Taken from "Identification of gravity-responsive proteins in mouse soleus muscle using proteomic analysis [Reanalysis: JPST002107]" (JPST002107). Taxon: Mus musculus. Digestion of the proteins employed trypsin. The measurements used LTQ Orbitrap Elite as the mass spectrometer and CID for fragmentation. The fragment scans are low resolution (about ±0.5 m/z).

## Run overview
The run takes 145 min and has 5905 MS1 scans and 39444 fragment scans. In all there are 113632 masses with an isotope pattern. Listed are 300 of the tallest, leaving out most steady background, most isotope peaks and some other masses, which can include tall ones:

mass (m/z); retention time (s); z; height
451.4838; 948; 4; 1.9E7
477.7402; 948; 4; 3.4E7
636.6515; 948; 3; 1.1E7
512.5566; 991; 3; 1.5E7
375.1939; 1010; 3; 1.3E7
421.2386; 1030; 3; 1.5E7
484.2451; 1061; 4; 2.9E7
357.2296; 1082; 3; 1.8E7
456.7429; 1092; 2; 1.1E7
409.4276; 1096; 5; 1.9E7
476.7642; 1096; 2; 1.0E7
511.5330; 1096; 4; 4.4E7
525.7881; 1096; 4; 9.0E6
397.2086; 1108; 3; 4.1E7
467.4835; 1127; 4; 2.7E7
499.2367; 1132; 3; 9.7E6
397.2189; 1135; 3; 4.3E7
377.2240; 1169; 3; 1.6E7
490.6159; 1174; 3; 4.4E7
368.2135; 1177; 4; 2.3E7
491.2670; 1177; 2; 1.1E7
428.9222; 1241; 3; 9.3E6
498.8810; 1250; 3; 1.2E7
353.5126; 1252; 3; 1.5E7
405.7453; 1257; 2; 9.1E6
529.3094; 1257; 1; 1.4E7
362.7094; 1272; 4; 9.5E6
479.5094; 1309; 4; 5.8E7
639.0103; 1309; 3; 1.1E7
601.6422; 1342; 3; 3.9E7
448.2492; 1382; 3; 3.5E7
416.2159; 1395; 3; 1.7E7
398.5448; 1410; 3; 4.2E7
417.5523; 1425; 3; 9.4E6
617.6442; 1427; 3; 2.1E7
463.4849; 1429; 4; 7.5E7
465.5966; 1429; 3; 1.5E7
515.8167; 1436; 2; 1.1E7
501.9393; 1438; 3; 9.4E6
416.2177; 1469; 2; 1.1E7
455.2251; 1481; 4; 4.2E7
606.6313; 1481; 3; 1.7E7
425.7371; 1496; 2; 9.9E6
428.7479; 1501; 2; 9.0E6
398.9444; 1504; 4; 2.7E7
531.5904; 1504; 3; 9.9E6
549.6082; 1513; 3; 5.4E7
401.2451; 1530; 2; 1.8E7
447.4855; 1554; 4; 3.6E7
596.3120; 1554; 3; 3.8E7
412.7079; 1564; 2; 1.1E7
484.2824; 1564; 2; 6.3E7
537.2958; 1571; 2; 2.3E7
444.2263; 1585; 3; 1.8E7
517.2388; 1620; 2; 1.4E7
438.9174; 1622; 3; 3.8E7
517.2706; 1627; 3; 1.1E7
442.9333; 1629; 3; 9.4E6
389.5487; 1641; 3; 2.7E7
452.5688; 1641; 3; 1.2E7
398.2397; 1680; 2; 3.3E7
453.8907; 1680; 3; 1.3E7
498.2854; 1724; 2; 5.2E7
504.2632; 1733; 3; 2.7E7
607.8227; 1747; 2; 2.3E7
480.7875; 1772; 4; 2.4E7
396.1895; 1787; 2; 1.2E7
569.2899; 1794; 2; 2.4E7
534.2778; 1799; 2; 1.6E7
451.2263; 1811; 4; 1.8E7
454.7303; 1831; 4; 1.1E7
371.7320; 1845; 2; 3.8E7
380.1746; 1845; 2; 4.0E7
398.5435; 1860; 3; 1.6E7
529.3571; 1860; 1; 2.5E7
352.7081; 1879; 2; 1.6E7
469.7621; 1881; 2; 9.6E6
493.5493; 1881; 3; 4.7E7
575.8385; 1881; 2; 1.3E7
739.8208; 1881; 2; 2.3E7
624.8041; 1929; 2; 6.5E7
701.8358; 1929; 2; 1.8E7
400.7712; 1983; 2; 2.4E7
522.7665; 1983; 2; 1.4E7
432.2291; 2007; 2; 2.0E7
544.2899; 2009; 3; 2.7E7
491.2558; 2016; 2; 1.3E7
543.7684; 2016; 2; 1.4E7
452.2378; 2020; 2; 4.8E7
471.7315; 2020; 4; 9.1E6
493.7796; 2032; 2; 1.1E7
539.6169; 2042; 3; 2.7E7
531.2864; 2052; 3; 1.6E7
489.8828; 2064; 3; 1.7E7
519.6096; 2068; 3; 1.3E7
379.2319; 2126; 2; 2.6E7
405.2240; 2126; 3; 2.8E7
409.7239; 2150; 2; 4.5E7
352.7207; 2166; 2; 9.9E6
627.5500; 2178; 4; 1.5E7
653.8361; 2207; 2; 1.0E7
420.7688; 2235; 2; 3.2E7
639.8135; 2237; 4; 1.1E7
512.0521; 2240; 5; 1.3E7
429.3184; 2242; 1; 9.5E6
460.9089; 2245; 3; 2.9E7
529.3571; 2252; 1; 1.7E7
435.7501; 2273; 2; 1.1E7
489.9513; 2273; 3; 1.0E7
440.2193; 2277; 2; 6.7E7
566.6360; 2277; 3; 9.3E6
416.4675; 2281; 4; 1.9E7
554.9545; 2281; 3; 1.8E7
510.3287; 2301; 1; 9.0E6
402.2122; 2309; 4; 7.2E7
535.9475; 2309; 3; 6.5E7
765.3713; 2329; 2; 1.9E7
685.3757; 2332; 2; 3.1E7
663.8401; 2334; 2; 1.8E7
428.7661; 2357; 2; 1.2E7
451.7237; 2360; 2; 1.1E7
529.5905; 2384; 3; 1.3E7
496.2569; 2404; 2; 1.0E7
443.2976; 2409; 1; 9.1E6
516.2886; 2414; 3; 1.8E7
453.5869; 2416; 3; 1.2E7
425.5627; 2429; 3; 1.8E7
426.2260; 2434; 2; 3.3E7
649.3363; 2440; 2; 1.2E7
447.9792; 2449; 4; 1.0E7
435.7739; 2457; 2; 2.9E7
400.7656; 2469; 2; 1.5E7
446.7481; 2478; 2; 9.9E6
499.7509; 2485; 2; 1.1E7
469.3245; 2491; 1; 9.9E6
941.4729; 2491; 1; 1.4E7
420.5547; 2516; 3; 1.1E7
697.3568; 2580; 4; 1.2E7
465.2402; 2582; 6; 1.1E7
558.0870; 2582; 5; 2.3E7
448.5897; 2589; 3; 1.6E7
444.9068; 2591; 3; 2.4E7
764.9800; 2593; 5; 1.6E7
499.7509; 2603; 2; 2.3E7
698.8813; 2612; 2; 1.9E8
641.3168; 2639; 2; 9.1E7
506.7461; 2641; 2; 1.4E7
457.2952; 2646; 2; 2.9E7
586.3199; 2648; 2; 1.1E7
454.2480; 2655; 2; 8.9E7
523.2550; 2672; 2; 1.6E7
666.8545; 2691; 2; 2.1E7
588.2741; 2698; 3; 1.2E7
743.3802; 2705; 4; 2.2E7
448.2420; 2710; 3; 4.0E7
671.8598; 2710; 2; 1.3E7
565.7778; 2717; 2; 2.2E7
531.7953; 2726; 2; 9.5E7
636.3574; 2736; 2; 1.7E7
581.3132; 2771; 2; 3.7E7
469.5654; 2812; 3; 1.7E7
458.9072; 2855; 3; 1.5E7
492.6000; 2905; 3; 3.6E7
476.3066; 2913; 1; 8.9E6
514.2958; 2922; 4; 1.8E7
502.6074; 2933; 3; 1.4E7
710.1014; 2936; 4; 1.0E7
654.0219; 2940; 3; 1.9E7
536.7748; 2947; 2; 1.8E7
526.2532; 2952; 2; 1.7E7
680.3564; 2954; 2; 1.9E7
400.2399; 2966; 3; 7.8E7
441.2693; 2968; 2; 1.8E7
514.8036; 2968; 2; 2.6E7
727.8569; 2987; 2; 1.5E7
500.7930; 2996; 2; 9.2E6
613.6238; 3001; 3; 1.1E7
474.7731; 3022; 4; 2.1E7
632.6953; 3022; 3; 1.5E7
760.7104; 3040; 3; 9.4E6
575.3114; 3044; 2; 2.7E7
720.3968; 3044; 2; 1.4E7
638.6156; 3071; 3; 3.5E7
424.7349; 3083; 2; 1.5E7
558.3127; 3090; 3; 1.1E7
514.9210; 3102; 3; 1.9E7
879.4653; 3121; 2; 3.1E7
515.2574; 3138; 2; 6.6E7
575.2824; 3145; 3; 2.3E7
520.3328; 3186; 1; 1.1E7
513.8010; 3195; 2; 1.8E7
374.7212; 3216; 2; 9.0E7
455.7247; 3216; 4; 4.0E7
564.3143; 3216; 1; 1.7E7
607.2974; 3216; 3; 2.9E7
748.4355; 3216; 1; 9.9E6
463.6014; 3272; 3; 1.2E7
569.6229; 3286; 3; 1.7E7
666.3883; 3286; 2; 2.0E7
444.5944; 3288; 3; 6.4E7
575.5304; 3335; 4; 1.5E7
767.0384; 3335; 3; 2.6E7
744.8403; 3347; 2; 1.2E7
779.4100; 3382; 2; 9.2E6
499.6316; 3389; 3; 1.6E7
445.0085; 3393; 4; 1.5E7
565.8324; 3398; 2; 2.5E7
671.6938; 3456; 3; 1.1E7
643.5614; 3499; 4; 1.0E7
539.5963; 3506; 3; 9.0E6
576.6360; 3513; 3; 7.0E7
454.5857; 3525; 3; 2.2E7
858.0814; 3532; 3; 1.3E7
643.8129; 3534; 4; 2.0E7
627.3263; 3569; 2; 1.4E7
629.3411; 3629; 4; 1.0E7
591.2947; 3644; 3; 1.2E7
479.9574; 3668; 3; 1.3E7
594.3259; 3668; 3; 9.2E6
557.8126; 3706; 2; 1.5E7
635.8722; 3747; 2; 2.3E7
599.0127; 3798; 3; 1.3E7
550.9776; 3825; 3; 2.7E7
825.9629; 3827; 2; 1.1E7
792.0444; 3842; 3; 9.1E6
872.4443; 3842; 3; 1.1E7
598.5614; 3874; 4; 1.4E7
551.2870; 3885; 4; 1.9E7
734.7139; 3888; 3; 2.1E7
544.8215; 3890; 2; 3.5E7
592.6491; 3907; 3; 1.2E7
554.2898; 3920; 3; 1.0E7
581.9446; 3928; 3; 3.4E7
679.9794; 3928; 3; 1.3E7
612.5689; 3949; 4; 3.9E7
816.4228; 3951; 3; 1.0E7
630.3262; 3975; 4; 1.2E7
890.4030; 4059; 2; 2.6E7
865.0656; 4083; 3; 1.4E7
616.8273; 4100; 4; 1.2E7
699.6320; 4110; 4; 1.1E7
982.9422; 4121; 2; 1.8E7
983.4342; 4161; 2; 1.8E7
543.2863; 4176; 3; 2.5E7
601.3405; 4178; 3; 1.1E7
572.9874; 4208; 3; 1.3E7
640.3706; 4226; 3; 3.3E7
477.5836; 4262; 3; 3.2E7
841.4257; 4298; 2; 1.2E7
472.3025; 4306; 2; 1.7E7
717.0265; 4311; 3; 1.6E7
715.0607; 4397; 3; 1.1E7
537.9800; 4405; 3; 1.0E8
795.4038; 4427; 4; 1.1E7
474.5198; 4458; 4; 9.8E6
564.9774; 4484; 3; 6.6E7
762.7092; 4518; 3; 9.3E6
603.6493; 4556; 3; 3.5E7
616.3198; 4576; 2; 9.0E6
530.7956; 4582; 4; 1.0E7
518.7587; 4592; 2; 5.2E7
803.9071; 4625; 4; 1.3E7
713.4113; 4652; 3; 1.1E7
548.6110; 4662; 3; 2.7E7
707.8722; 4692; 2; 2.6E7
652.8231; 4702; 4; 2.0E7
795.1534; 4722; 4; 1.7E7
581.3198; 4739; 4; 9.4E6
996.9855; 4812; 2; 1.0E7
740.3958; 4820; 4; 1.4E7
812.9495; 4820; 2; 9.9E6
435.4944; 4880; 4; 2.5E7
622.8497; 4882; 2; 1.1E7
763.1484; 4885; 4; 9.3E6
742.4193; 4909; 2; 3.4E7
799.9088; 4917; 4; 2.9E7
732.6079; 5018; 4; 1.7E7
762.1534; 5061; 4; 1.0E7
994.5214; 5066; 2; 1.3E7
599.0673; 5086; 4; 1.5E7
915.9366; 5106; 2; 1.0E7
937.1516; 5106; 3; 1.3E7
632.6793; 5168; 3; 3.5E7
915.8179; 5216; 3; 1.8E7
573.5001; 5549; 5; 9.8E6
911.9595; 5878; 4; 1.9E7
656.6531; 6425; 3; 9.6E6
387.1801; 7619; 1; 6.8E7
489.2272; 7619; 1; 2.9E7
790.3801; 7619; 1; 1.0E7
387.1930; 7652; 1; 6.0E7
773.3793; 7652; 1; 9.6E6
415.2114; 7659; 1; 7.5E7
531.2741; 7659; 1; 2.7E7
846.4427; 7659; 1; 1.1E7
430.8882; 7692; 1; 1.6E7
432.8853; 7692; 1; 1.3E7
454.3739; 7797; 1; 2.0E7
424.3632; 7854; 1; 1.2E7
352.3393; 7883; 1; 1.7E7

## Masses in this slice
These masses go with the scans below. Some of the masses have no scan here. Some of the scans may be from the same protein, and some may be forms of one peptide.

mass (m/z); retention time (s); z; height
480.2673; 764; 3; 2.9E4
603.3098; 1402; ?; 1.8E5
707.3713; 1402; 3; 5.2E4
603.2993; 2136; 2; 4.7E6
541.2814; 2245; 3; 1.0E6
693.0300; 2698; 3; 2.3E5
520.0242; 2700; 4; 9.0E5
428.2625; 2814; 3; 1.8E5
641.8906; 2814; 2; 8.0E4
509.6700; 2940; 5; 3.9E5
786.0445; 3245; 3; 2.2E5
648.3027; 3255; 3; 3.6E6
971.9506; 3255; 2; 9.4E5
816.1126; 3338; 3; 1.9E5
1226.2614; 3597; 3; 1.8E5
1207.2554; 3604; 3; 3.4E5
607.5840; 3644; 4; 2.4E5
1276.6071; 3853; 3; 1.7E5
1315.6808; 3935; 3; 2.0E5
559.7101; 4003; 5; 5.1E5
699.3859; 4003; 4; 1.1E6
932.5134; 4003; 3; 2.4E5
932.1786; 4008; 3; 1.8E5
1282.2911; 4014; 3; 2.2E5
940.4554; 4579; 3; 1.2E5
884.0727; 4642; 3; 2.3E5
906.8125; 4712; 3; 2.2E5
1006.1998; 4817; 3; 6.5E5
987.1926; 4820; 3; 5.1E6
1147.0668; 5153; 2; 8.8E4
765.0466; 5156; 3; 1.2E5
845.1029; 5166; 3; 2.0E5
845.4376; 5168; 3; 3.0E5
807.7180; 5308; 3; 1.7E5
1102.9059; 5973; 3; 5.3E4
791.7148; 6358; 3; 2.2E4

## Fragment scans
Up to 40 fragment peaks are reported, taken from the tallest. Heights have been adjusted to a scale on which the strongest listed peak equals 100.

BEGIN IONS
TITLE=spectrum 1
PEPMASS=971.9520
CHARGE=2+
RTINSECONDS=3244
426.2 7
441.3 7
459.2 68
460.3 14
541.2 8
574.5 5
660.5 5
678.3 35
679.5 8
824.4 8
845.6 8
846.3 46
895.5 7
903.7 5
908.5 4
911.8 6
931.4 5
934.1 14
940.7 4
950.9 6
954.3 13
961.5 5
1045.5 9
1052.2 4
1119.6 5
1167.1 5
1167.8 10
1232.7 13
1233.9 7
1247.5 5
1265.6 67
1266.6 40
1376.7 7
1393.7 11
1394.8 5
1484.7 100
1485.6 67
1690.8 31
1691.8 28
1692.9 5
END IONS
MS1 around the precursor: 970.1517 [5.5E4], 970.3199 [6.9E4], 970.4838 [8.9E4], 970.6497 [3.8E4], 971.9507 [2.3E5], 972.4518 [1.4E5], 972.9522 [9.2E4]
Ion assignments: 459.2 y5 | 574.5 y6 +D | 824.4 y8 +SY | 895.5 y9 +A | 1265.6 y12 +PWS | 1393.7 y13 +Q | 1690.8 y16 +PSL | 846.3 y16(2+) | 903.7 y17(2+) +D | 678.3 b6 | 961.5 b8 +PW | 1119.6 b10 +SA | 1484.7 b13 +SYD | 441.3 y5-H2O | 1247.5 y12-H2O | 1376.7 y13-NH3 | 660.5 b6-H2O | 460.3 y5 M+1 | 1266.6 y12 M+1 | 1394.8 y13 M+1 | 1485.6 b13 M+1 | 1691.8 y16 M+1
Sequence: HDPSLQPWSASYDPGSAK
Match probability: 0.99
Next best: nothing close
Protein: Carbonic anhydrase 3 (Ca3, P16015)

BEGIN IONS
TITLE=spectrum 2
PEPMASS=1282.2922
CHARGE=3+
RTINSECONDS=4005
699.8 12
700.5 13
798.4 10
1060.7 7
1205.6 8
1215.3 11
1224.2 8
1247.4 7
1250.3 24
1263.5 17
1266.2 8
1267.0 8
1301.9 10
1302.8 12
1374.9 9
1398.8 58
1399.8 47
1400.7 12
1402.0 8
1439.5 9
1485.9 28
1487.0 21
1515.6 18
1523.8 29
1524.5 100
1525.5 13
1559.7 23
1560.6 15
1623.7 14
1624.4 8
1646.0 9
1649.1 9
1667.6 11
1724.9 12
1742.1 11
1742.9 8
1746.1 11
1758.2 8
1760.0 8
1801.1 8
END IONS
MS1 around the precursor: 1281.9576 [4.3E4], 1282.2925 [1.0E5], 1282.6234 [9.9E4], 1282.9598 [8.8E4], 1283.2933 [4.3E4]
Ion assignments: 1205.6 y13 | 1302.8 y14 +P | 700.5 y15(2+) +P | 1760.0 y18 +LC[Carbamidomethyl]S | 1374.9 y28(2+) | 1524.5 y31(2+) +PSD | 1559.7 y32(2+) +A | 1623.7 y34(2+) +GA | 1667.6 y35(2+) +S | 798.4 b9 | 699.8 b15(2+) | 1758.2 b37(2+) | 1724.9 y36(2+) or b19-NH3 | 1742.1 b19 or y18-H2O
Sequence: LLAVDSGAAPSDDKGSSAVTNELC[Carbamidomethyl]SPPGSSN[Deamidated]VAGTSLSPK
Match probability: 0.40
Next best: LLAVDSGAAPSDDKGSSAVTN[Deamidated]ELC[Carbamidomethyl]SPPGSSNVAGTSLSPK (0.20); LLAVDSGAAPSDDKGSSAVTNELC[Carbamidomethyl]SPPGSSNVAGTSLSPK at M+1 (0.10)
Protein: Nascent polypeptide-associated complex subunit alpha, muscle-specific form (Naca, P70670), if the peptide is right

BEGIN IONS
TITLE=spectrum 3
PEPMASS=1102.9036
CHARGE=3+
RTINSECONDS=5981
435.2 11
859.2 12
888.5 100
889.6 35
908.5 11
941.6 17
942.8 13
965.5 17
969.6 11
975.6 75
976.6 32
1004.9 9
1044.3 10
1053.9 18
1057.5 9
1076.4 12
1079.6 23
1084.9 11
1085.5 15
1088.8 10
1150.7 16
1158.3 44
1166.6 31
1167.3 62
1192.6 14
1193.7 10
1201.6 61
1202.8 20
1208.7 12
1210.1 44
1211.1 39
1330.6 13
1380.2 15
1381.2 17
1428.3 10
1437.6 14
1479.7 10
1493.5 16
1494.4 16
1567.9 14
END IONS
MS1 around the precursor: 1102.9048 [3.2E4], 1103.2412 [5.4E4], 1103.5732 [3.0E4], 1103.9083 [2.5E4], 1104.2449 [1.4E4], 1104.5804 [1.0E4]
Ion assignments: 435.2 y3 +IFR | 888.5 y8 | 975.6 y9 +S | 1088.8 y10 +L | 1166.6 b21(2+) | 1210.1 b22(2+) +S | 1330.6 b25(2+) +PGS | 1380.2 b26(2+) +V | 1493.5 b28(2+) +II | 1044.3 b19-H2O(2+) | 1201.6 b22-H2O(2+) or b22-NH3(2+) | 889.6 y8 M+1 | 976.6 y9 M+1
Sequence: QAGVATKGPNEYIQEIEFENLSPGSVIIFR
Match probability: 0.90
Next best: nothing close
Protein: Glycogen debranching enzyme (Agl, F8VPN4)

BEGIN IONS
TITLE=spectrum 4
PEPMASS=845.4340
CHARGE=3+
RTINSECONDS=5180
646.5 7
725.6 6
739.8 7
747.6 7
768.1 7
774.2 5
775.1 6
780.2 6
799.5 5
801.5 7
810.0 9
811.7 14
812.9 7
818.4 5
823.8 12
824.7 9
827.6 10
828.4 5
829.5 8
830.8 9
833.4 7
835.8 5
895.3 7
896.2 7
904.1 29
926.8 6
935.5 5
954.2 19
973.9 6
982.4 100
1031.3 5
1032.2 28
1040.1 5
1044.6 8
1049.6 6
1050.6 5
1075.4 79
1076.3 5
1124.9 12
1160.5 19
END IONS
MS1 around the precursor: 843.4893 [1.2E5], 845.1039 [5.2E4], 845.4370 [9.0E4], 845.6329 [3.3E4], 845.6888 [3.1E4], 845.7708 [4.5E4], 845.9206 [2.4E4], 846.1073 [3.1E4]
Ion assignments: 1049.6 y9 | 811.7 y14(2+) | 954.2 y17(2+) +VQG | 982.4 y18(2+) +G | 1032.2 y19(2+) +V | 1075.4 y20(2+) +S | 1124.9 y21(2+) +V | 1160.5 y22(2+) +A
Sequence: LTAVSVGVQGSGWGWLGFN[Deamidated]KEQGR
Match probability: 0.45
Next best: LTAVSVGVQGSGWGWLGFNKEQ[Deamidated]GR (0.25); LTAVSVGVQ[Deamidated]GSGWGWLGFNKEQGR (0.15)
Too few site-determining ions to place the modification firmly.
Protein: Superoxide dismutase [Mn], mitochondrial (Sod2, P09671)

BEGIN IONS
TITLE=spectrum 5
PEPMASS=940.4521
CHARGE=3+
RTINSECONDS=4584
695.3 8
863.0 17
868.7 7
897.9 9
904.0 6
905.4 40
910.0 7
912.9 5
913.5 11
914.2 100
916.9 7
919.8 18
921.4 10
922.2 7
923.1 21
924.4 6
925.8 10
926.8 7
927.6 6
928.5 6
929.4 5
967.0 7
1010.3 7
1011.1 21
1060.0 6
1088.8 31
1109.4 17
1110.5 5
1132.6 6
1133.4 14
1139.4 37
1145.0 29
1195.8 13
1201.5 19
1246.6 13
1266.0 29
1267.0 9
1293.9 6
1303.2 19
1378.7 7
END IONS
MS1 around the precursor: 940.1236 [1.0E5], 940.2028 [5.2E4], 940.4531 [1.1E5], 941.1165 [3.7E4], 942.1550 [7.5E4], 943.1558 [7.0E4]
Ion assignments: 1011.1 y17(2+) | 1088.8 y19(2+) +GV | 1139.4 y20(2+) +T | 1195.8 y21(2+) +L | 1246.6 y22(2+) +T | 1303.2 y23(2+) +L | 914.2 y7-H2O
Sequence: TILTLTGVSSLEDVKSN[Deamidated]QESDC[Carbamidomethyl]M[Oxidation]FK
Match probability: 0.35
Next best: TILTLTGVSSLEDVKSNQ[Deamidated]ESDC[Carbamidomethyl]M[Oxidation]FK (0.20)
Too few site-determining ions to place the modification firmly.
Protein: Glycerol-3-phosphate phosphatase (Pgp, Q8CHP8), if the peptide is right

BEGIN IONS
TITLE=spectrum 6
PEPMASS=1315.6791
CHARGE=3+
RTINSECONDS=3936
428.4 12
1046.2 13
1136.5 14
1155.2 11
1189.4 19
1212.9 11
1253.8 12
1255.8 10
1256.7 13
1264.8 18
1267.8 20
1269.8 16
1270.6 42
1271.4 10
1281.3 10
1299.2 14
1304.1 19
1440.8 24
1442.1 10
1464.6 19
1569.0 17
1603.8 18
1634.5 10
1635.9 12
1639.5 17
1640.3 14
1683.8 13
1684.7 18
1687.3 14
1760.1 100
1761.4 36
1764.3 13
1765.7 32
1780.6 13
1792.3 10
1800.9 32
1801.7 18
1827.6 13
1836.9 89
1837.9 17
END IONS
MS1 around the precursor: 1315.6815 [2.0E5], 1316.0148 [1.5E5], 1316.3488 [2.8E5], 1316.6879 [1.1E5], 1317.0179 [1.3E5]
Ion assignments: 428.4 y4 | 1440.8 y14 | 1569.0 y15 +K | 1255.8 y23(2+) | 1683.8 y31(2+) | 1800.9 y33(2+) +AY | 1189.4 b21(2+)
Sequence: HHAAYVNNLNATEEKYHEALAKGDVTTQVALQPALK
Match probability: 0.60
Next best: nothing close
Protein: Superoxide dismutase [Mn], mitochondrial (Sod2, P09671), if the peptide is right

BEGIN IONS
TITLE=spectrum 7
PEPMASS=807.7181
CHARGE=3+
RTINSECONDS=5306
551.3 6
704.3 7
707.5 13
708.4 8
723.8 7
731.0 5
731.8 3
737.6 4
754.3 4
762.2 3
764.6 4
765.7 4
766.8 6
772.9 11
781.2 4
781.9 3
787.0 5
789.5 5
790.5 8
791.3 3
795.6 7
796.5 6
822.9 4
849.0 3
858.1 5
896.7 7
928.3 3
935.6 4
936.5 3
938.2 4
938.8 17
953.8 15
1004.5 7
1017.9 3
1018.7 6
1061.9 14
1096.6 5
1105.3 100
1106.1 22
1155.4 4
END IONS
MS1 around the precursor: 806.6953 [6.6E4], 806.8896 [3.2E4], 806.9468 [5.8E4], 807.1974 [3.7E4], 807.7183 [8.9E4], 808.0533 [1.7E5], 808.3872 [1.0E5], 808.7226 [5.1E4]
Ion assignments: 551.3 y5 | 707.5 y7 +GV | 935.6 y9 +EV | 822.9 y14(2+) | 896.7 y15(2+) +F | 953.8 y16(2+) +N | 1061.9 y18(2+) +SE | 1105.3 y19(2+) +S | 858.1 b14(2+) | 789.5 y8-NH3 | 708.4 y7 M+1 | 936.5 y9 M+1
Sequence: LVSSENFDDYMK[Carbamidomethyl]EVGVGFATR
Match probability: 0.35
Next best: LVSSENFDDYM[Carbamidomethyl]KEVGVGFATR (0.15); LVSSENFDD[Carbamidomethyl]YMKEVGVGFATR (0.10); LVSSENFD[Carbamidomethyl]DYMKEVGVGFATR (0.05)
Too few site-determining ions to place the modification firmly.
Protein: Fatty acid-binding protein, adipocyte (Fabp4, P04117), if the peptide is right

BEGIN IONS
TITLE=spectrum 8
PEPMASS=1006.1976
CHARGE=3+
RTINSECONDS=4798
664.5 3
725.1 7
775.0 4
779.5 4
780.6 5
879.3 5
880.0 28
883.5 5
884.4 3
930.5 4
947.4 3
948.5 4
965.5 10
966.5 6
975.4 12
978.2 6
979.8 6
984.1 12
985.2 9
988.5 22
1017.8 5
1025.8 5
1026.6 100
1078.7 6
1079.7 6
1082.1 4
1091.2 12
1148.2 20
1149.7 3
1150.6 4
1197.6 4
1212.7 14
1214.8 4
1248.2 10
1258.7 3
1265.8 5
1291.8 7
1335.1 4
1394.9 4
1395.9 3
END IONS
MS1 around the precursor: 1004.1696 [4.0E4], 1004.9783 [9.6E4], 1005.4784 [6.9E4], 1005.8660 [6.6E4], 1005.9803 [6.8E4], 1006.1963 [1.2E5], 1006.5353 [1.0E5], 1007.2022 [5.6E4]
Ion assignments: 775.0 y13(2+) | 880.0 y15(2+) +PL | 978.2 y17(2+) +PV | 1026.6 y18(2+) +P | 1091.2 y19(2+) +E | 1148.2 y20(2+) +N | 1212.7 y21(2+) +E | 1248.2 y22(2+) +A | 965.5 b9 | 1258.7 b12 +PPV | 947.4 b9-H2O | 966.5 b9 M+1
Sequence: SLFSSAENEPPVPLVGNWRPPQPVK[Carboxymethyl]GR
Match probability: 0.30
Next best: nothing close
Protein: Carbonic anhydrase 3 (Ca3, P16015), if the peptide is right

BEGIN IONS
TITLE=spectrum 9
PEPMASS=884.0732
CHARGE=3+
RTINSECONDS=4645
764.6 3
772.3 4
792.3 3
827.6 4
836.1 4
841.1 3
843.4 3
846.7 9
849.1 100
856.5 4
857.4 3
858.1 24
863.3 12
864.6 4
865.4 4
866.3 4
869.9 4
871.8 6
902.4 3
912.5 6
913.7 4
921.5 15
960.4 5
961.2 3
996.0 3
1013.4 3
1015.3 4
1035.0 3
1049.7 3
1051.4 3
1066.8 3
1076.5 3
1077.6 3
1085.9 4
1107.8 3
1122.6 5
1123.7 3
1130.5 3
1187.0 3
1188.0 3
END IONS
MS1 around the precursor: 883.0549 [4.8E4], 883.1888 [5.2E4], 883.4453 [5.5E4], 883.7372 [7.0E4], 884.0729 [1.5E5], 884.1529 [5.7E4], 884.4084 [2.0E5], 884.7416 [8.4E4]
Ion assignments: none
Sequence: not identified

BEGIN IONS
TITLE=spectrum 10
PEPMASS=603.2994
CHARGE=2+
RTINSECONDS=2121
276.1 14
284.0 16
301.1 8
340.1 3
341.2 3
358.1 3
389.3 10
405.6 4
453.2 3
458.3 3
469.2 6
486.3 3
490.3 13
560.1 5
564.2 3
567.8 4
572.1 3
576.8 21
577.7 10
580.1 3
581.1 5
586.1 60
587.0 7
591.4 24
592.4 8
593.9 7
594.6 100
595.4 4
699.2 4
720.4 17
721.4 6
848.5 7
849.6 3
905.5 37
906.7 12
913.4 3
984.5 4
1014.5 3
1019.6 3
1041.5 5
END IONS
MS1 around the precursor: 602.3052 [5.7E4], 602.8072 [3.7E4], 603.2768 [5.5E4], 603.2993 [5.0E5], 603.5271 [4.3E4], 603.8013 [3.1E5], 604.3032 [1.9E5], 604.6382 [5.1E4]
Ion assignments: 276.1 y2 +TR | 389.3 y3 +L | 490.3 y4 +T | 591.4 y5 +T | 720.4 y6 +E | 848.5 y7 +Q | 905.5 y8 +G | 453.2 y8(2+) | 1019.6 y9 +N | 301.1 b2 +WN | 358.1 b3 +G | 486.3 b4 +Q | 284.0 b2-NH3 | 340.1 b3-H2O | 469.2 b4-NH3 | 699.2 b6-NH3 | 913.4 b8-NH3 | 1014.5 b9-NH3 | 458.3 a4 | 594.6 parent-H2O(2+) | 592.4 y5 M+1 | 721.4 y6 M+1 | 849.6 y7 M+1 | 906.7 y8 M+1
Sequence: WNGQETTLTR
Match probability: 0.99
Next best: nothing close
Protein: Fatty acid-binding protein, heart (Fabp3, P11404)

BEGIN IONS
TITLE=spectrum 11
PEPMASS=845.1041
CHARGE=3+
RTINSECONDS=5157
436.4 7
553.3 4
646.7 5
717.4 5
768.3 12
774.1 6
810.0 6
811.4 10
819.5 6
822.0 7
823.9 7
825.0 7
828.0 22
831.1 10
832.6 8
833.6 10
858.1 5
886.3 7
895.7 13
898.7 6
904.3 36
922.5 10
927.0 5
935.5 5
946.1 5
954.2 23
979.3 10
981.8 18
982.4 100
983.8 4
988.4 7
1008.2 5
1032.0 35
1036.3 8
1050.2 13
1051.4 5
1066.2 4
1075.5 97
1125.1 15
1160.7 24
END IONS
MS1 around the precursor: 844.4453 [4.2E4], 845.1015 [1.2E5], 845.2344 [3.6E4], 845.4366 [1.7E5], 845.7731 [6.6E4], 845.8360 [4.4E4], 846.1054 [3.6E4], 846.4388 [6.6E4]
Ion assignments: 935.5 y8 | 811.4 y14(2+) | 904.3 y16(2+) +QG | 982.4 y18(2+) +GV | 1032.0 y19(2+) +V | 1075.5 y20(2+) +S | 831.1 y15-H2O(2+) | 1066.2 y20-H2O(2+) | 553.3 b6-H2O | 819.5 b17-H2O(2+)
Sequence: LTAVSVGVQGSGWGWLGFNKEQGR
Match probability: 0.90
Next best: nothing close
Protein: Superoxide dismutase [Mn], mitochondrial (Sod2, P09671)

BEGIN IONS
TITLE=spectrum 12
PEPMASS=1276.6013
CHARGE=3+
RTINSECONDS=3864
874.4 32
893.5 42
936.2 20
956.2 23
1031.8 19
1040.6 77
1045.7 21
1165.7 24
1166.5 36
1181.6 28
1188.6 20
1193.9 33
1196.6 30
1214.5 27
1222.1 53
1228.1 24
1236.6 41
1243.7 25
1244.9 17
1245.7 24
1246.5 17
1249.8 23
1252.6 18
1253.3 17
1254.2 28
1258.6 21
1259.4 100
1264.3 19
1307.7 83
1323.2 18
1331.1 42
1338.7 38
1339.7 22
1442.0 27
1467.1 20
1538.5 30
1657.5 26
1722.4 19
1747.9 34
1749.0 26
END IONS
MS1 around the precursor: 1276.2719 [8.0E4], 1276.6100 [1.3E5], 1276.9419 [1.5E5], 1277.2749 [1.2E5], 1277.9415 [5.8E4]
Ion assignments: none
Sequence: unidentified

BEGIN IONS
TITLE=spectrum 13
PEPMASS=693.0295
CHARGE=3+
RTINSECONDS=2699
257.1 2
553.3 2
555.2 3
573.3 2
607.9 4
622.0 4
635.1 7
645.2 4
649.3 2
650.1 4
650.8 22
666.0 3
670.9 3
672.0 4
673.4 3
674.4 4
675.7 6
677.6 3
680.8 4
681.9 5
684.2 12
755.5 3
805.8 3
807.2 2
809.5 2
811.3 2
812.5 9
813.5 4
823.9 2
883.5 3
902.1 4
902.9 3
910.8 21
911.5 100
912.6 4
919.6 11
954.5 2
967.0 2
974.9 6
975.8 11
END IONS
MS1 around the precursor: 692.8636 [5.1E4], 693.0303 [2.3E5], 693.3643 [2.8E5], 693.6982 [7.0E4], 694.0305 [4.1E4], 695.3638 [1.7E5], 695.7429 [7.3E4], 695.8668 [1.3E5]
Ion assignments: 673.4 y5 | 635.1 y10(2+) | 805.8 y13(2+) +NID | 910.8 y15(2+) +PL | 974.9 y16(2+) +K | 650.8 y16(3+) | 257.1 b2 +KK | 809.5 b7 | 954.5 b8-H2O
Sequence: KKPLNIDYMGEDQLREK
Match probability: 0.99
Next best: nothing close
Protein: Troponin T, slow skeletal muscle (Tnnt1, O88346)

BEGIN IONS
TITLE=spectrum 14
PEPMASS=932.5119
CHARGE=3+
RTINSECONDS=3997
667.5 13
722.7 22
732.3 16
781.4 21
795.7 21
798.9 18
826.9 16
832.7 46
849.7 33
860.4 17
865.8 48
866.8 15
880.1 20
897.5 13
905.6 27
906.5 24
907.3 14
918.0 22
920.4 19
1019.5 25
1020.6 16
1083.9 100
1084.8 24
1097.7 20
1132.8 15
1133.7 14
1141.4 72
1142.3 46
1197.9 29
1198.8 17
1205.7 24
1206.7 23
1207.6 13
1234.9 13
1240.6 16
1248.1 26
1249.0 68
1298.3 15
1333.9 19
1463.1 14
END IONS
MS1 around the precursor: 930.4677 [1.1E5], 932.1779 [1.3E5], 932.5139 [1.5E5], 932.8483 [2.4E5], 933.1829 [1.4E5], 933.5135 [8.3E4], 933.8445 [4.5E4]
Ion assignments: 905.6 y8 | 732.3 y12(2+) | 781.4 y13(2+) +V | 849.7 y14(2+) +H | 1083.9 y19(2+) | 1141.4 y20(2+) +D | 1249.0 y22(2+) +TL | 1298.3 y23(2+) +V | 865.8 y23(3+) | 1097.7 b11 | 1234.9 b12 +H | 1333.9 b13 +V | 667.5 b13(2+) | 795.7 b15(2+) +QK | 722.7 b14-H2O(2+)
Sequence: SLVTLDGGKLIHVQKWN[Deamidated]GQETTLTR
Match probability: 0.70
Next best: SLVTLDGGKLIHVQ[Deamidated]KWNGQETTLTR (0.10); SLVTLDGGKLIHVQKWNGQETTLTR at M+1 (0.05)
Protein: Fatty acid-binding protein, heart (Fabp3, P11404)

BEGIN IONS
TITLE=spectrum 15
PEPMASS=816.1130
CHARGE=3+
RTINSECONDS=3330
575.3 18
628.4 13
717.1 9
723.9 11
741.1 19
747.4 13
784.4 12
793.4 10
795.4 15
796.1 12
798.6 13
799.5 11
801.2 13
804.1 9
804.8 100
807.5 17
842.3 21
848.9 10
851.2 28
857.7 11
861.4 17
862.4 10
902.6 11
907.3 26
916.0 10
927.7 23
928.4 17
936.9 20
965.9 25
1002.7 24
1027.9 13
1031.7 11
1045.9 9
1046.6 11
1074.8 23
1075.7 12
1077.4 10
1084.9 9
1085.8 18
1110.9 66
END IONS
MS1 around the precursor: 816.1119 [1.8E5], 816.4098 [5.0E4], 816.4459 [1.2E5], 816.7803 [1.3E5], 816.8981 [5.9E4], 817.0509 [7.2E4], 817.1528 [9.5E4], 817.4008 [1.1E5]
Ion assignments: 575.3 y5 | 747.4 y7 +GD | 861.4 y8 +N | 1046.6 y9 +K[Carbamidomethyl] | 851.2 y15(2+) | 1074.8 y19(2+) | 793.4 b14(2+) or y14-H2O(2+) | 862.4 y8 M+1
Sequence: QVASMTKPTTIIEK[Carbamidomethyl]NGDTITIK
Match probability: 0.20
Next best: [Carbamidomethyl]-QVASMTKPTTIIEKNGDTITIK (0.15)
Too few site-determining ions to place the modification firmly.
Protein: Fatty acid-binding protein, heart (Fabp3, P11404), if the peptide is right

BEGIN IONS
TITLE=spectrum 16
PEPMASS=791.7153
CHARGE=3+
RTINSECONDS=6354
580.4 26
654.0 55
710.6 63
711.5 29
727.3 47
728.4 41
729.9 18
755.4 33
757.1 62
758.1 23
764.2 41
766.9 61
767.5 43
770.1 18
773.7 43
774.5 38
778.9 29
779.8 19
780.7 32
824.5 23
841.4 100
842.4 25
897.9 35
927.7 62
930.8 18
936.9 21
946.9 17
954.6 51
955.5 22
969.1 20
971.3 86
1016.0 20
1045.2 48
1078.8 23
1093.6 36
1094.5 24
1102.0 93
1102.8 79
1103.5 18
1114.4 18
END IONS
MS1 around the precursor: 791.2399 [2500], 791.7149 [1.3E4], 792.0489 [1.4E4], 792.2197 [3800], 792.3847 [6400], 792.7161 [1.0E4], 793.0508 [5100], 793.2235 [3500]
Ion assignments: 580.4 y5 | 727.3 y6 +F | 841.4 y7 +N | 954.6 y8 +L | 927.7 y16(2+) | 971.3 y17(2+) +S | 1102.0 y19(2+) +DF | 654.0 b12(2+) | 710.6 b13(2+) +L | 766.9 b14(2+) +L | 897.9 b16(2+) +NF | 1078.8 b19(2+) +C[Carbamidomethyl]SD | 1114.4 b20(2+) +A | 842.4 y7 M+1 | 955.5 y8 M+1
Sequence: GIDFSADTIEKELLNFC[Carbamidomethyl]SDAK
Match probability: 0.99
Next best: nothing close
Protein: Cerebral dopamine neurotrophic factor (Cdnf, Q8CC36)

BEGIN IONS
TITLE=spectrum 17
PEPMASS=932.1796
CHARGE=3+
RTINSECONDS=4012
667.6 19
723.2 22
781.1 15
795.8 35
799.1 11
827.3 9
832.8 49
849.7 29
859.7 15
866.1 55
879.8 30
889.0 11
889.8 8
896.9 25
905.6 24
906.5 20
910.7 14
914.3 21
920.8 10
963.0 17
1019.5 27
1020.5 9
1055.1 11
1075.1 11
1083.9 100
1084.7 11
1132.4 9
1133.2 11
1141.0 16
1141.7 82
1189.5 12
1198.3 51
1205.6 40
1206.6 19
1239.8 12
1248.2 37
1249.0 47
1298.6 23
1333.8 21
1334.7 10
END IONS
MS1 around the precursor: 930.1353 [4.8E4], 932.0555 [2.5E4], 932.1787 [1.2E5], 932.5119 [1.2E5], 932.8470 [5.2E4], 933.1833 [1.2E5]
Ion assignments: 905.6 y8 | 1019.5 y9 +N | 1205.6 y10 +W | 781.1 y13(2+) +VQK | 849.7 y14(2+) +H | 963.0 y16(2+) +LI | 1055.1 y18(2+) +GK | 1083.9 y19(2+) +G | 799.1 y21(3+) +LD | 1248.2 y22(2+) +T | 832.8 y22(3+) | 1333.8 b13 | 795.8 b15(2+) +QK | 879.8 b16-H2O(2+) | 667.6 b13(2+) or y11(2+) | 1020.5 y9 M+1 | 1206.6 y10 M+1 | 1334.7 b13 M+1
Sequence: SLVTLDGGKLIHVQKWNGQETTLTR
Match probability: 0.90
Next best: nothing close
Protein: Fatty acid-binding protein, heart (Fabp3, P11404)

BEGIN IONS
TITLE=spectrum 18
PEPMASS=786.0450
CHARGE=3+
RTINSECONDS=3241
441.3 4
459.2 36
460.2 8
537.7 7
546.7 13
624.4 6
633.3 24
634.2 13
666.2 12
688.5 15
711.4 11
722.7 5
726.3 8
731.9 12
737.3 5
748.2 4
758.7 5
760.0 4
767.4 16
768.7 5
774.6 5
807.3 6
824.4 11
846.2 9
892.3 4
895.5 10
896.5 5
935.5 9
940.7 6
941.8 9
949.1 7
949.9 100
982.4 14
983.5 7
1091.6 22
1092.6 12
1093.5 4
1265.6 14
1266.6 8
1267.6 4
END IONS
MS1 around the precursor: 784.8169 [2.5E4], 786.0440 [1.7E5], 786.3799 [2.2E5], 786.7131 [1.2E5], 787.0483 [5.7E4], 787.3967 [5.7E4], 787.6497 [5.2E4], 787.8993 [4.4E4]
Ion assignments: 459.2 y5 | 737.3 y7 +YD | 824.4 y8 +S | 895.5 y9 +A | 982.4 y10 +S | 1265.6 y12 +PW | 633.3 y12(2+) | 846.2 y16(2+) | 666.2 b5 | 1091.6 b9 | 546.7 b9(2+) | 767.4 b13(2+) | 949.9 b16(2+) +SYD | 441.3 y5-H2O | 807.3 y8-NH3 | 624.4 y12-H2O(2+) | 935.5 a8 | 460.2 y5 M+1 | 896.5 y9 M+1 | 983.5 y10 M+1 | 1266.6 y12 M+1
Sequence: [Carbamidomethyl]-DIKHDPSLQPWSASYDPGSAK
Match probability: 0.20
Next best: DIKH[Carbamidomethyl]DPSLQPWSASYDPGSAK (0.05); DIK[Carbamidomethyl]HDPSLQPWSASYDPGSAK (0.05); D[Carbamidomethyl]IKHDPSLQPWSASYDPGSAK (0.05)
Too few site-determining ions to place the modification firmly.
Protein: Carbonic anhydrase 3 (Ca3, P16015), if the peptide is right

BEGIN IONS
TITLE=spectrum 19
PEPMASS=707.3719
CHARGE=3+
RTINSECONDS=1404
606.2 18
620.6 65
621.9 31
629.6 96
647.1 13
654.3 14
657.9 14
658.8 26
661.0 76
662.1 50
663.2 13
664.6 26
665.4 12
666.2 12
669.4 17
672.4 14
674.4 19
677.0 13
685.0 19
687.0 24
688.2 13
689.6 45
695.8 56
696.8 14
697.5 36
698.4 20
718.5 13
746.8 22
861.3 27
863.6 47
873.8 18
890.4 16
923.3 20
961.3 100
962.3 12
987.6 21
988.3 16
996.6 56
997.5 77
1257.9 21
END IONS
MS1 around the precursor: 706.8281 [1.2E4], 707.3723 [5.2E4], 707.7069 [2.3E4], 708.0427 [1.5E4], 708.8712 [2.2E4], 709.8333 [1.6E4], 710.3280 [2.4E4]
Ion assignments: 1257.9 y11 | 746.8 y13(2+) +PH | 861.3 y15(2+) +TQ | 961.3 y17(2+) +AE | 996.6 y18(2+) +A | 863.6 b8 | 873.8 b16(2+) | 923.3 b17(2+) +V | 629.6 b6 or y11(2+) | 987.6 b18(2+) or y18-H2O(2+)
Sequence: KAAETQPHPQEEGKTLVEK
Match probability: 0.99
Next best: nothing close
Protein: Cardiomyopathy-associated protein 5 (Cmya5, Q70KF4)

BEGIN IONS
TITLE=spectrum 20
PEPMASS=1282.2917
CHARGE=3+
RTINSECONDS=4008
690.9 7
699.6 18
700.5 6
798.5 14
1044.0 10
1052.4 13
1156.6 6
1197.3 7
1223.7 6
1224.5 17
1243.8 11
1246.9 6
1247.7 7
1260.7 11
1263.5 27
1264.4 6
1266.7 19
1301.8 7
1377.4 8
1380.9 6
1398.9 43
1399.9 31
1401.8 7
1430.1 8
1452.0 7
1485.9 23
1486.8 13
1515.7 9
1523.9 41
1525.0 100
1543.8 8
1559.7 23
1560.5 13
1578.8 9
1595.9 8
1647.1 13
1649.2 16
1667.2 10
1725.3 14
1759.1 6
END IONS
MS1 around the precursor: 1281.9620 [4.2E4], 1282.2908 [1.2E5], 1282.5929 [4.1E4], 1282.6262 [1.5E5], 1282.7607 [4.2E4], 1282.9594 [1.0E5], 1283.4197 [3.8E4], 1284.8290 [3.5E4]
Ion assignments: 1301.8 y14 | 1398.9 y15 +P | 1485.9 y16 +S | 1759.1 y18 +LC[Carbamidomethyl] | 1052.4 y21(2+) +TN[Deamidated]E | 1523.9 y31(2+) | 1559.7 y32(2+) +A | 1667.2 y35(2+) +SGA | 798.5 b9 | 699.6 b15(2+) | 1224.5 b25(2+) | 1578.8 b33(2+) | 1649.2 b35-H2O(2+) | 1399.9 y15 M+1 | 1486.8 y16 M+1
Sequence: LLAVDSGAAPSDDKGSSAVTN[Deamidated]ELC[Carbamidomethyl]SPPGSSNVAGTSLSPK
Match probability: 0.35
Next best: LLAVDSGAAPSDDKGSSAVTNELC[Carbamidomethyl]SPPGSSNVAGTSLSPK at M+1 (0.30); LLAVDSGAAPSDDKGSSAVTNELC[Carbamidomethyl]SPPGSSN[Deamidated]VAGTSLSPK (0.15)
Protein: Nascent polypeptide-associated complex subunit alpha, muscle-specific form (Naca, P70670), if the peptide is right

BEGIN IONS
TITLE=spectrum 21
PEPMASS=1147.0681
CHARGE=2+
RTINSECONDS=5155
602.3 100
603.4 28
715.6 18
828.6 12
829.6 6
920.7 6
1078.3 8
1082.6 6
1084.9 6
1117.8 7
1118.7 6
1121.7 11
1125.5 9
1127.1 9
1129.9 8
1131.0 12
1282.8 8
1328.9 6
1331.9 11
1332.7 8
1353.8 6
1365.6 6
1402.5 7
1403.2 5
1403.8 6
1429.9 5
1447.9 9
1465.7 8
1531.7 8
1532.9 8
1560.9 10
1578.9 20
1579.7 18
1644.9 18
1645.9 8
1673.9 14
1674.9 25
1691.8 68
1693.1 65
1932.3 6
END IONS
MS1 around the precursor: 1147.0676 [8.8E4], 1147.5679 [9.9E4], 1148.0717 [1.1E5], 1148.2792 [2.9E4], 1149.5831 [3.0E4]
Ion assignments: 602.3 y6 | 715.6 y7 +I | 828.6 y8 +L | 1331.9 y12 | 1531.7 y14 +EA | 1644.9 y15 +L | 1465.7 b13 | 1578.9 b14 +L | 1691.8 b15 +I | 1447.9 b13-H2O | 1560.9 b14-H2O | 1673.9 b15-H2O | 603.4 y6 M+1 | 829.6 y8 M+1 | 1332.7 y12 M+1 | 1645.9 y15 M+1
Sequence: VYEGSILEADC[Carbamidomethyl]DILIPAASEK
Match probability: 0.90
Next best: nothing close
Protein: Glutamate dehydrogenase 1, mitochondrial (Glud1, P26443)

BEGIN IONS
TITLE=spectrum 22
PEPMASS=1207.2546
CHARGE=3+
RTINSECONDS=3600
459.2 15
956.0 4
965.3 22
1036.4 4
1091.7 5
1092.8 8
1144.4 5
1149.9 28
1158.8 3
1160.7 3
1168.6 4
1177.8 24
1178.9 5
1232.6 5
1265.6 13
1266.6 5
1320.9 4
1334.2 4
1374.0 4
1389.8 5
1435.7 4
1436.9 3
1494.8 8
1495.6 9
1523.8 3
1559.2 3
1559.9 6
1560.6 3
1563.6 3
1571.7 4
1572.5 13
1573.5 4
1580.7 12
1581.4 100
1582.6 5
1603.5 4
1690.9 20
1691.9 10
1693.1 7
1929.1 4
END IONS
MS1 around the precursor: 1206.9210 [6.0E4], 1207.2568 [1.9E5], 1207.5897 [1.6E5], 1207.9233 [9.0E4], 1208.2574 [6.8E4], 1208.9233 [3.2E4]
Ion assignments: 459.2 y5 | 1168.6 y11 | 1265.6 y12 +P | 1690.9 y16 | 1036.4 y19(2+) +KHD | 1092.8 y20(2+) +I | 1559.2 y28(2+) | 1091.7 b10 | 1320.9 b12 +TK | 1435.7 b13 +D | 1929.1 b17 | 965.3 b17(2+) | 1177.8 b21(2+) | 1580.7 b28(2+) | 1149.9 y31(3+) or y21(2+) | 1266.6 y12 M+1 | 1691.9 y16 M+1
Sequence: GDNQSPIELHTKDIKHDPSLQPWSASYDPGSAK at M+1
Match probability: 0.85
Next best: nothing close
Protein: Carbonic anhydrase 3 (Ca3, P16015)

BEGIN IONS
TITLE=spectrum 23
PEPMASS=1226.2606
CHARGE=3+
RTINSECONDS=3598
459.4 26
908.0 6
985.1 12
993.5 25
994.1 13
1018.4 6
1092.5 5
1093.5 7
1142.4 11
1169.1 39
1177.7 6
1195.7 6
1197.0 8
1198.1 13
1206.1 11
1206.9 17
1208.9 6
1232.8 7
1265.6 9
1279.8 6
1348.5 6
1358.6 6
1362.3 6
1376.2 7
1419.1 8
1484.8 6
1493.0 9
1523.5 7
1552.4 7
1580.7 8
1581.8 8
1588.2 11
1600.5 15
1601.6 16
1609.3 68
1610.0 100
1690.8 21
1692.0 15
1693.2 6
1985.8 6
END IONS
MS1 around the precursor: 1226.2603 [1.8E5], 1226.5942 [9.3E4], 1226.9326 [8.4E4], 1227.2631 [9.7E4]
Ion assignments: 459.4 y5 | 1265.6 y12 | 1690.8 y16 | 1092.5 y20(2+) | 1362.3 y24(2+) | 1588.2 y28(2+) | 1169.1 y31(3+) +NQS | 994.1 b17(2+) | 1142.4 b20(2+) +PSL | 1206.9 b21(2+) +Q | 1348.5 b23(2+) +PW | 1552.4 b27(2+) | 1610.0 b28(2+) +D | 1177.7 b32(3+) | 985.1 b17-H2O(2+) | 1601.6 b28-NH3(2+) | 1692.0 y16 M+1
Sequence: GDNQSPIELHTK[Carboxymethyl]DIKHDPSLQPWSASYDPGSAK
Match probability: 0.30
Next best: GDNQSPIELHTKDIK[Carboxymethyl]HDPSLQPWSASYDPGSAK (0.10)
Too few site-determining ions to place the modification firmly.
Protein: Carbonic anhydrase 3 (Ca3, P16015), if the peptide is right

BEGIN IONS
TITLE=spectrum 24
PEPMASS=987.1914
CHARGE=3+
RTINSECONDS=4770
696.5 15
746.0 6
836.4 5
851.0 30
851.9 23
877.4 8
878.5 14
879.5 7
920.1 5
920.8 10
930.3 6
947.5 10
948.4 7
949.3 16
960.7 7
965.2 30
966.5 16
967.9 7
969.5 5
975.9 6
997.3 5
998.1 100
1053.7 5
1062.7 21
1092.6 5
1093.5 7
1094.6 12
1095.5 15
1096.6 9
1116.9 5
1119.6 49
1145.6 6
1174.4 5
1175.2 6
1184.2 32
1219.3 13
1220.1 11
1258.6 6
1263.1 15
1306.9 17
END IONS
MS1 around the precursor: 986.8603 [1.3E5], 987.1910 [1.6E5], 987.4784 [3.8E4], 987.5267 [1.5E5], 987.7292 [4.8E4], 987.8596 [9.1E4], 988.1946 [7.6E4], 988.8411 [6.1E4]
Ion assignments: 878.5 y8 | 949.3 y17(2+) | 998.1 y18(2+) +P | 1062.7 y19(2+) +E | 1119.6 y20(2+) +N | 1184.2 y21(2+) +E | 1263.1 y23(2+) +SA | 1306.9 y24(2+) +S | 920.8 y25(3+) +F | 836.4 b8 | 965.2 b9 +E | 1258.6 b12 +PPV | 947.5 b9-H2O | 879.5 y8 M+1
Sequence: SLFSSAENEPPVPLVGN[Deamidated]WRPPQPVKGR
Match probability: 0.15
Next best: SLFSSAENEPPVPLVGNWRPPQ[Deamidated]PVKGR (0.15)
Too few site-determining ions to place the modification firmly.
Protein: Carbonic anhydrase 3 (Ca3, P16015), if the peptide is right

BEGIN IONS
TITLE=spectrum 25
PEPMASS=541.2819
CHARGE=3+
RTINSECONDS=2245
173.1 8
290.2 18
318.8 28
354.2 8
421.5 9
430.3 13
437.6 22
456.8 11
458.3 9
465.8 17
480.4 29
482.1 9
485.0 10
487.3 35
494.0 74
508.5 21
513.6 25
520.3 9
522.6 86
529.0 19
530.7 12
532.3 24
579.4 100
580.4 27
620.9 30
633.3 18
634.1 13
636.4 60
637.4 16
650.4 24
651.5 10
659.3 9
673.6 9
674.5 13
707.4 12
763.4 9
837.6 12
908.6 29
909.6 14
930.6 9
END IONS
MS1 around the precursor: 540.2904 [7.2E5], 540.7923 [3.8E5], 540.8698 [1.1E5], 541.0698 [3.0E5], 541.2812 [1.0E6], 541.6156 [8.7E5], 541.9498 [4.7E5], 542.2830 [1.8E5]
Ion assignments: 482.1 y4 | 579.4 y5 +P | 290.2 y5(2+) | 650.4 y6 +A | 763.4 y7 +L | 430.3 b7(2+) | 522.6 b9(2+) +LA | 633.3 y6-NH3 | 659.3 a5 | 580.4 y5 M+1 | 651.5 y6 M+1
Sequence: [Carbamidomethyl]-MQKEITALAPSTM[Oxidation]K
Match probability: 0.20
Next best: M[Carbamidomethyl]QKEITALAPSTM[Oxidation]K (0.10); MQK[Carbamidomethyl]EITALAPSTM[Oxidation]K (0.05)
Too few site-determining ions to place the modification firmly.
Protein: Actin, alpha skeletal muscle (Acta1, P68134) (or a close relative), if the peptide is right

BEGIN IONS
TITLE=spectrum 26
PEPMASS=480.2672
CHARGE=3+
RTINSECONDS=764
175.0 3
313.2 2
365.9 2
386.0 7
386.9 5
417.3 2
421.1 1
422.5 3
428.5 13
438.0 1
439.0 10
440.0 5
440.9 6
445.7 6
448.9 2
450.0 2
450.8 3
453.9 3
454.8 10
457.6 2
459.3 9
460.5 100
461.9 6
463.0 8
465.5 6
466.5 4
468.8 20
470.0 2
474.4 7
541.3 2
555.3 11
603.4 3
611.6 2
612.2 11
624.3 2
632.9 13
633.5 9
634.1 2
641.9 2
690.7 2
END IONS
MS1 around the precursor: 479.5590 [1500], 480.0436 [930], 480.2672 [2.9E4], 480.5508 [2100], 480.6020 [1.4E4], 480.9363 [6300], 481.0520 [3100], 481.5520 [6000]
Ion assignments: none
Sequence: no reliable match

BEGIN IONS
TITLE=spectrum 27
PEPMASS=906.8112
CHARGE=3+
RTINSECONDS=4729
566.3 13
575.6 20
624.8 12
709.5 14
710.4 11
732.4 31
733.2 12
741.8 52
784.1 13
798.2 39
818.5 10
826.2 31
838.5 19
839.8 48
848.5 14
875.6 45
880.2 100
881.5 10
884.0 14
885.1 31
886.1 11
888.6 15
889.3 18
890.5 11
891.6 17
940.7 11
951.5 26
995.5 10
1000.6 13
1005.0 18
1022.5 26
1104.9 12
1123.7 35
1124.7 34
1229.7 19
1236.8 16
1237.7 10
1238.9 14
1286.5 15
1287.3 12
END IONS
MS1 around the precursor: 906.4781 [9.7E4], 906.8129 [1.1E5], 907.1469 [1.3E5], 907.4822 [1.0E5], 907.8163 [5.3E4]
Ion assignments: 709.5 y6 | 838.5 y7 +E | 951.5 y8 +I | 1022.5 y9 +A | 1123.7 y10 +T | 1236.8 y11 +I | 826.2 y15(2+) | 741.8 b14(2+) | 798.2 b15(2+) +I | 848.5 b16(2+) +T | 566.3 b16(3+) | 884.0 b17(2+) +A | 940.7 b18(2+) +I | 1005.0 b19(2+) +E | 1104.9 b21(2+) +AQ | 1229.7 b23(2+) +HL | 1286.5 b24(2+) +L | 732.4 b14-H2O(2+) | 1237.7 y11 M+1
Sequence: AAAHC[Carbamidomethyl]AHVFTTVSQITAIEAQHLLK at M+1
Match probability: 0.90
Next best: nothing close
Protein: Glycogen [starch] synthase, muscle (Gys1, Q9Z1E4)

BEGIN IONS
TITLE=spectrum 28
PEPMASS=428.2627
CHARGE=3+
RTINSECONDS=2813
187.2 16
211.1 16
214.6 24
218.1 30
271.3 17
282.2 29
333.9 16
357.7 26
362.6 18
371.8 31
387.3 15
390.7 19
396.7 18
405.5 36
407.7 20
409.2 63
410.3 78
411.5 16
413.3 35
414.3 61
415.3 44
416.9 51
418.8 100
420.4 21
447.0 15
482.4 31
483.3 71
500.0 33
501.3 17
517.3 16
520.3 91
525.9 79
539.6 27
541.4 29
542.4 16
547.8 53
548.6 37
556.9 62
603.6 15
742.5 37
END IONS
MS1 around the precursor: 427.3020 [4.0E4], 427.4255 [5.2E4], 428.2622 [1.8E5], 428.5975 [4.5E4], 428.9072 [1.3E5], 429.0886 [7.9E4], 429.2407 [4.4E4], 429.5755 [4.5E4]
Ion assignments: 218.1 y2 +AK | 541.4 y5 +LPI | 271.3 y5(2+) | 500.0 y9(2+) | 333.9 y9(3+) | 556.9 y10(2+) +N | 413.3 b3 +[Carbamidomethyl]-INK | 742.5 b6 +ESL | 410.3 y4-H2O | 411.5 y4-H2O M+1
Sequence: [Carbamidomethyl]-INKESLLPIAK
Match probability: 0.85
Next best: nothing close
Protein: UTP--glucose-1-phosphate uridylyltransferase (Ugp2, Q91ZJ5)

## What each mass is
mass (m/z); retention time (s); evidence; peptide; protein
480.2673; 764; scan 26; unknown; -
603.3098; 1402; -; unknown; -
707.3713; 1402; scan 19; KAAETQPHPQEEGKTLVEK; Cmya5
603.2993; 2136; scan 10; WNGQETTLTR; Fabp3
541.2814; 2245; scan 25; [Carbamidomethyl]-MQKEITALAPSTM[Oxidation]K (only a guess); Acta1 (or a close relative), if the peptide is right
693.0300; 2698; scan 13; KKPLNIDYMGEDQLREK; Tnnt1
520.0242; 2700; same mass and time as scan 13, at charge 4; KKPLNIDYMGEDQLREK; Tnnt1
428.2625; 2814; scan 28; [Carbamidomethyl]-INKESLLPIAK; Ugp2
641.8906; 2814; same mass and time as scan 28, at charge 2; [Carbamidomethyl]-INKESLLPIAK; Ugp2
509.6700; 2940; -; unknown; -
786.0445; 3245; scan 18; [Carbamidomethyl]-DIKHDPSLQPWSASYDPGSAK (only a guess); Ca3, if the peptide is right
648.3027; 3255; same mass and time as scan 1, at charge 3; HDPSLQPWSASYDPGSAK; Ca3
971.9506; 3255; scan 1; HDPSLQPWSASYDPGSAK; Ca3
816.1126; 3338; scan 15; QVASMTKPTTIIEK[Carbamidomethyl]NGDTITIK (only a guess); Fabp3, if the peptide is right
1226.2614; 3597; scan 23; GDNQSPIELHTK[Carboxymethyl]DIKHDPSLQPWSASYDPGSAK (only a guess); Ca3, if the peptide is right
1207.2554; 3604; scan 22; GDNQSPIELHTKDIKHDPSLQPWSASYDPGSAK at M+1; Ca3
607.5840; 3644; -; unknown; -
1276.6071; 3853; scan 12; unknown; -
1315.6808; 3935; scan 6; HHAAYVNNLNATEEKYHEALAKGDVTTQVALQPALK (uncertain); Sod2, if the peptide is right
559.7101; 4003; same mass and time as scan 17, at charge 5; SLVTLDGGKLIHVQKWNGQETTLTR; Fabp3
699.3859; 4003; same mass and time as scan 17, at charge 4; SLVTLDGGKLIHVQKWNGQETTLTR; Fabp3
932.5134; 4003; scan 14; SLVTLDGGKLIHVQKWN[Deamidated]GQETTLTR (modification uncertain); Fabp3
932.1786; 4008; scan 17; SLVTLDGGKLIHVQKWNGQETTLTR; Fabp3
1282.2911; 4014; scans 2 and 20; LLAVDSGAAPSDDKGSSAVTNELC[Carbamidomethyl]SPPGSSN[Deamidated]VAGTSLSPK (only a guess); Naca, if the peptide is right
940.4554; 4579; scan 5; TILTLTGVSSLEDVKSN[Deamidated]QESDC[Carbamidomethyl]M[Oxidation]FK (only a guess); Pgp, if the peptide is right
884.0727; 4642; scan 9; unknown; -
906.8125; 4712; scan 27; AAAHC[Carbamidomethyl]AHVFTTVSQITAIEAQHLLK at M+1; Gys1
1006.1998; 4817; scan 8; SLFSSAENEPPVPLVGNWRPPQPVK[Carboxymethyl]GR (only a guess); Ca3, if the peptide is right
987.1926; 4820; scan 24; SLFSSAENEPPVPLVGN[Deamidated]WRPPQPVKGR (only a guess); Ca3, if the peptide is right
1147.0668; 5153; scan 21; VYEGSILEADC[Carbamidomethyl]DILIPAASEK; Glud1
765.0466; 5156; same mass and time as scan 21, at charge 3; VYEGSILEADC[Carbamidomethyl]DILIPAASEK; Glud1
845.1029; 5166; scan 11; LTAVSVGVQGSGWGWLGFNKEQGR; Sod2
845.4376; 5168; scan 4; LTAVSVGVQGSGWGWLGFN[Deamidated]KEQGR (site uncertain); Sod2
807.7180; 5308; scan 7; LVSSENFDDYMK[Carbamidomethyl]EVGVGFATR (only a guess); Fabp4, if the peptide is right
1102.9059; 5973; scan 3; QAGVATKGPNEYIQEIEFENLSPGSVIIFR; Agl
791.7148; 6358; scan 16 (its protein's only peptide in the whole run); GIDFSADTIEKELLNFC[Carbamidomethyl]SDAK; Cdnf (rests on one peptide)

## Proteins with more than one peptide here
- Scans 1 and 22: 2 peptides of Carbonic anhydrase 3 (Ca3, P16015). These scans cover residues 25-57 of its 260 residues. Scans 8, 18, 23 and 24 may belong here too.
- Scans 10, 14 and 17: 2 peptides of Fatty acid-binding protein, heart (Fabp3, P11404). These scans cover residues 83-107 of its 133 residues. Scan 15 may belong here too.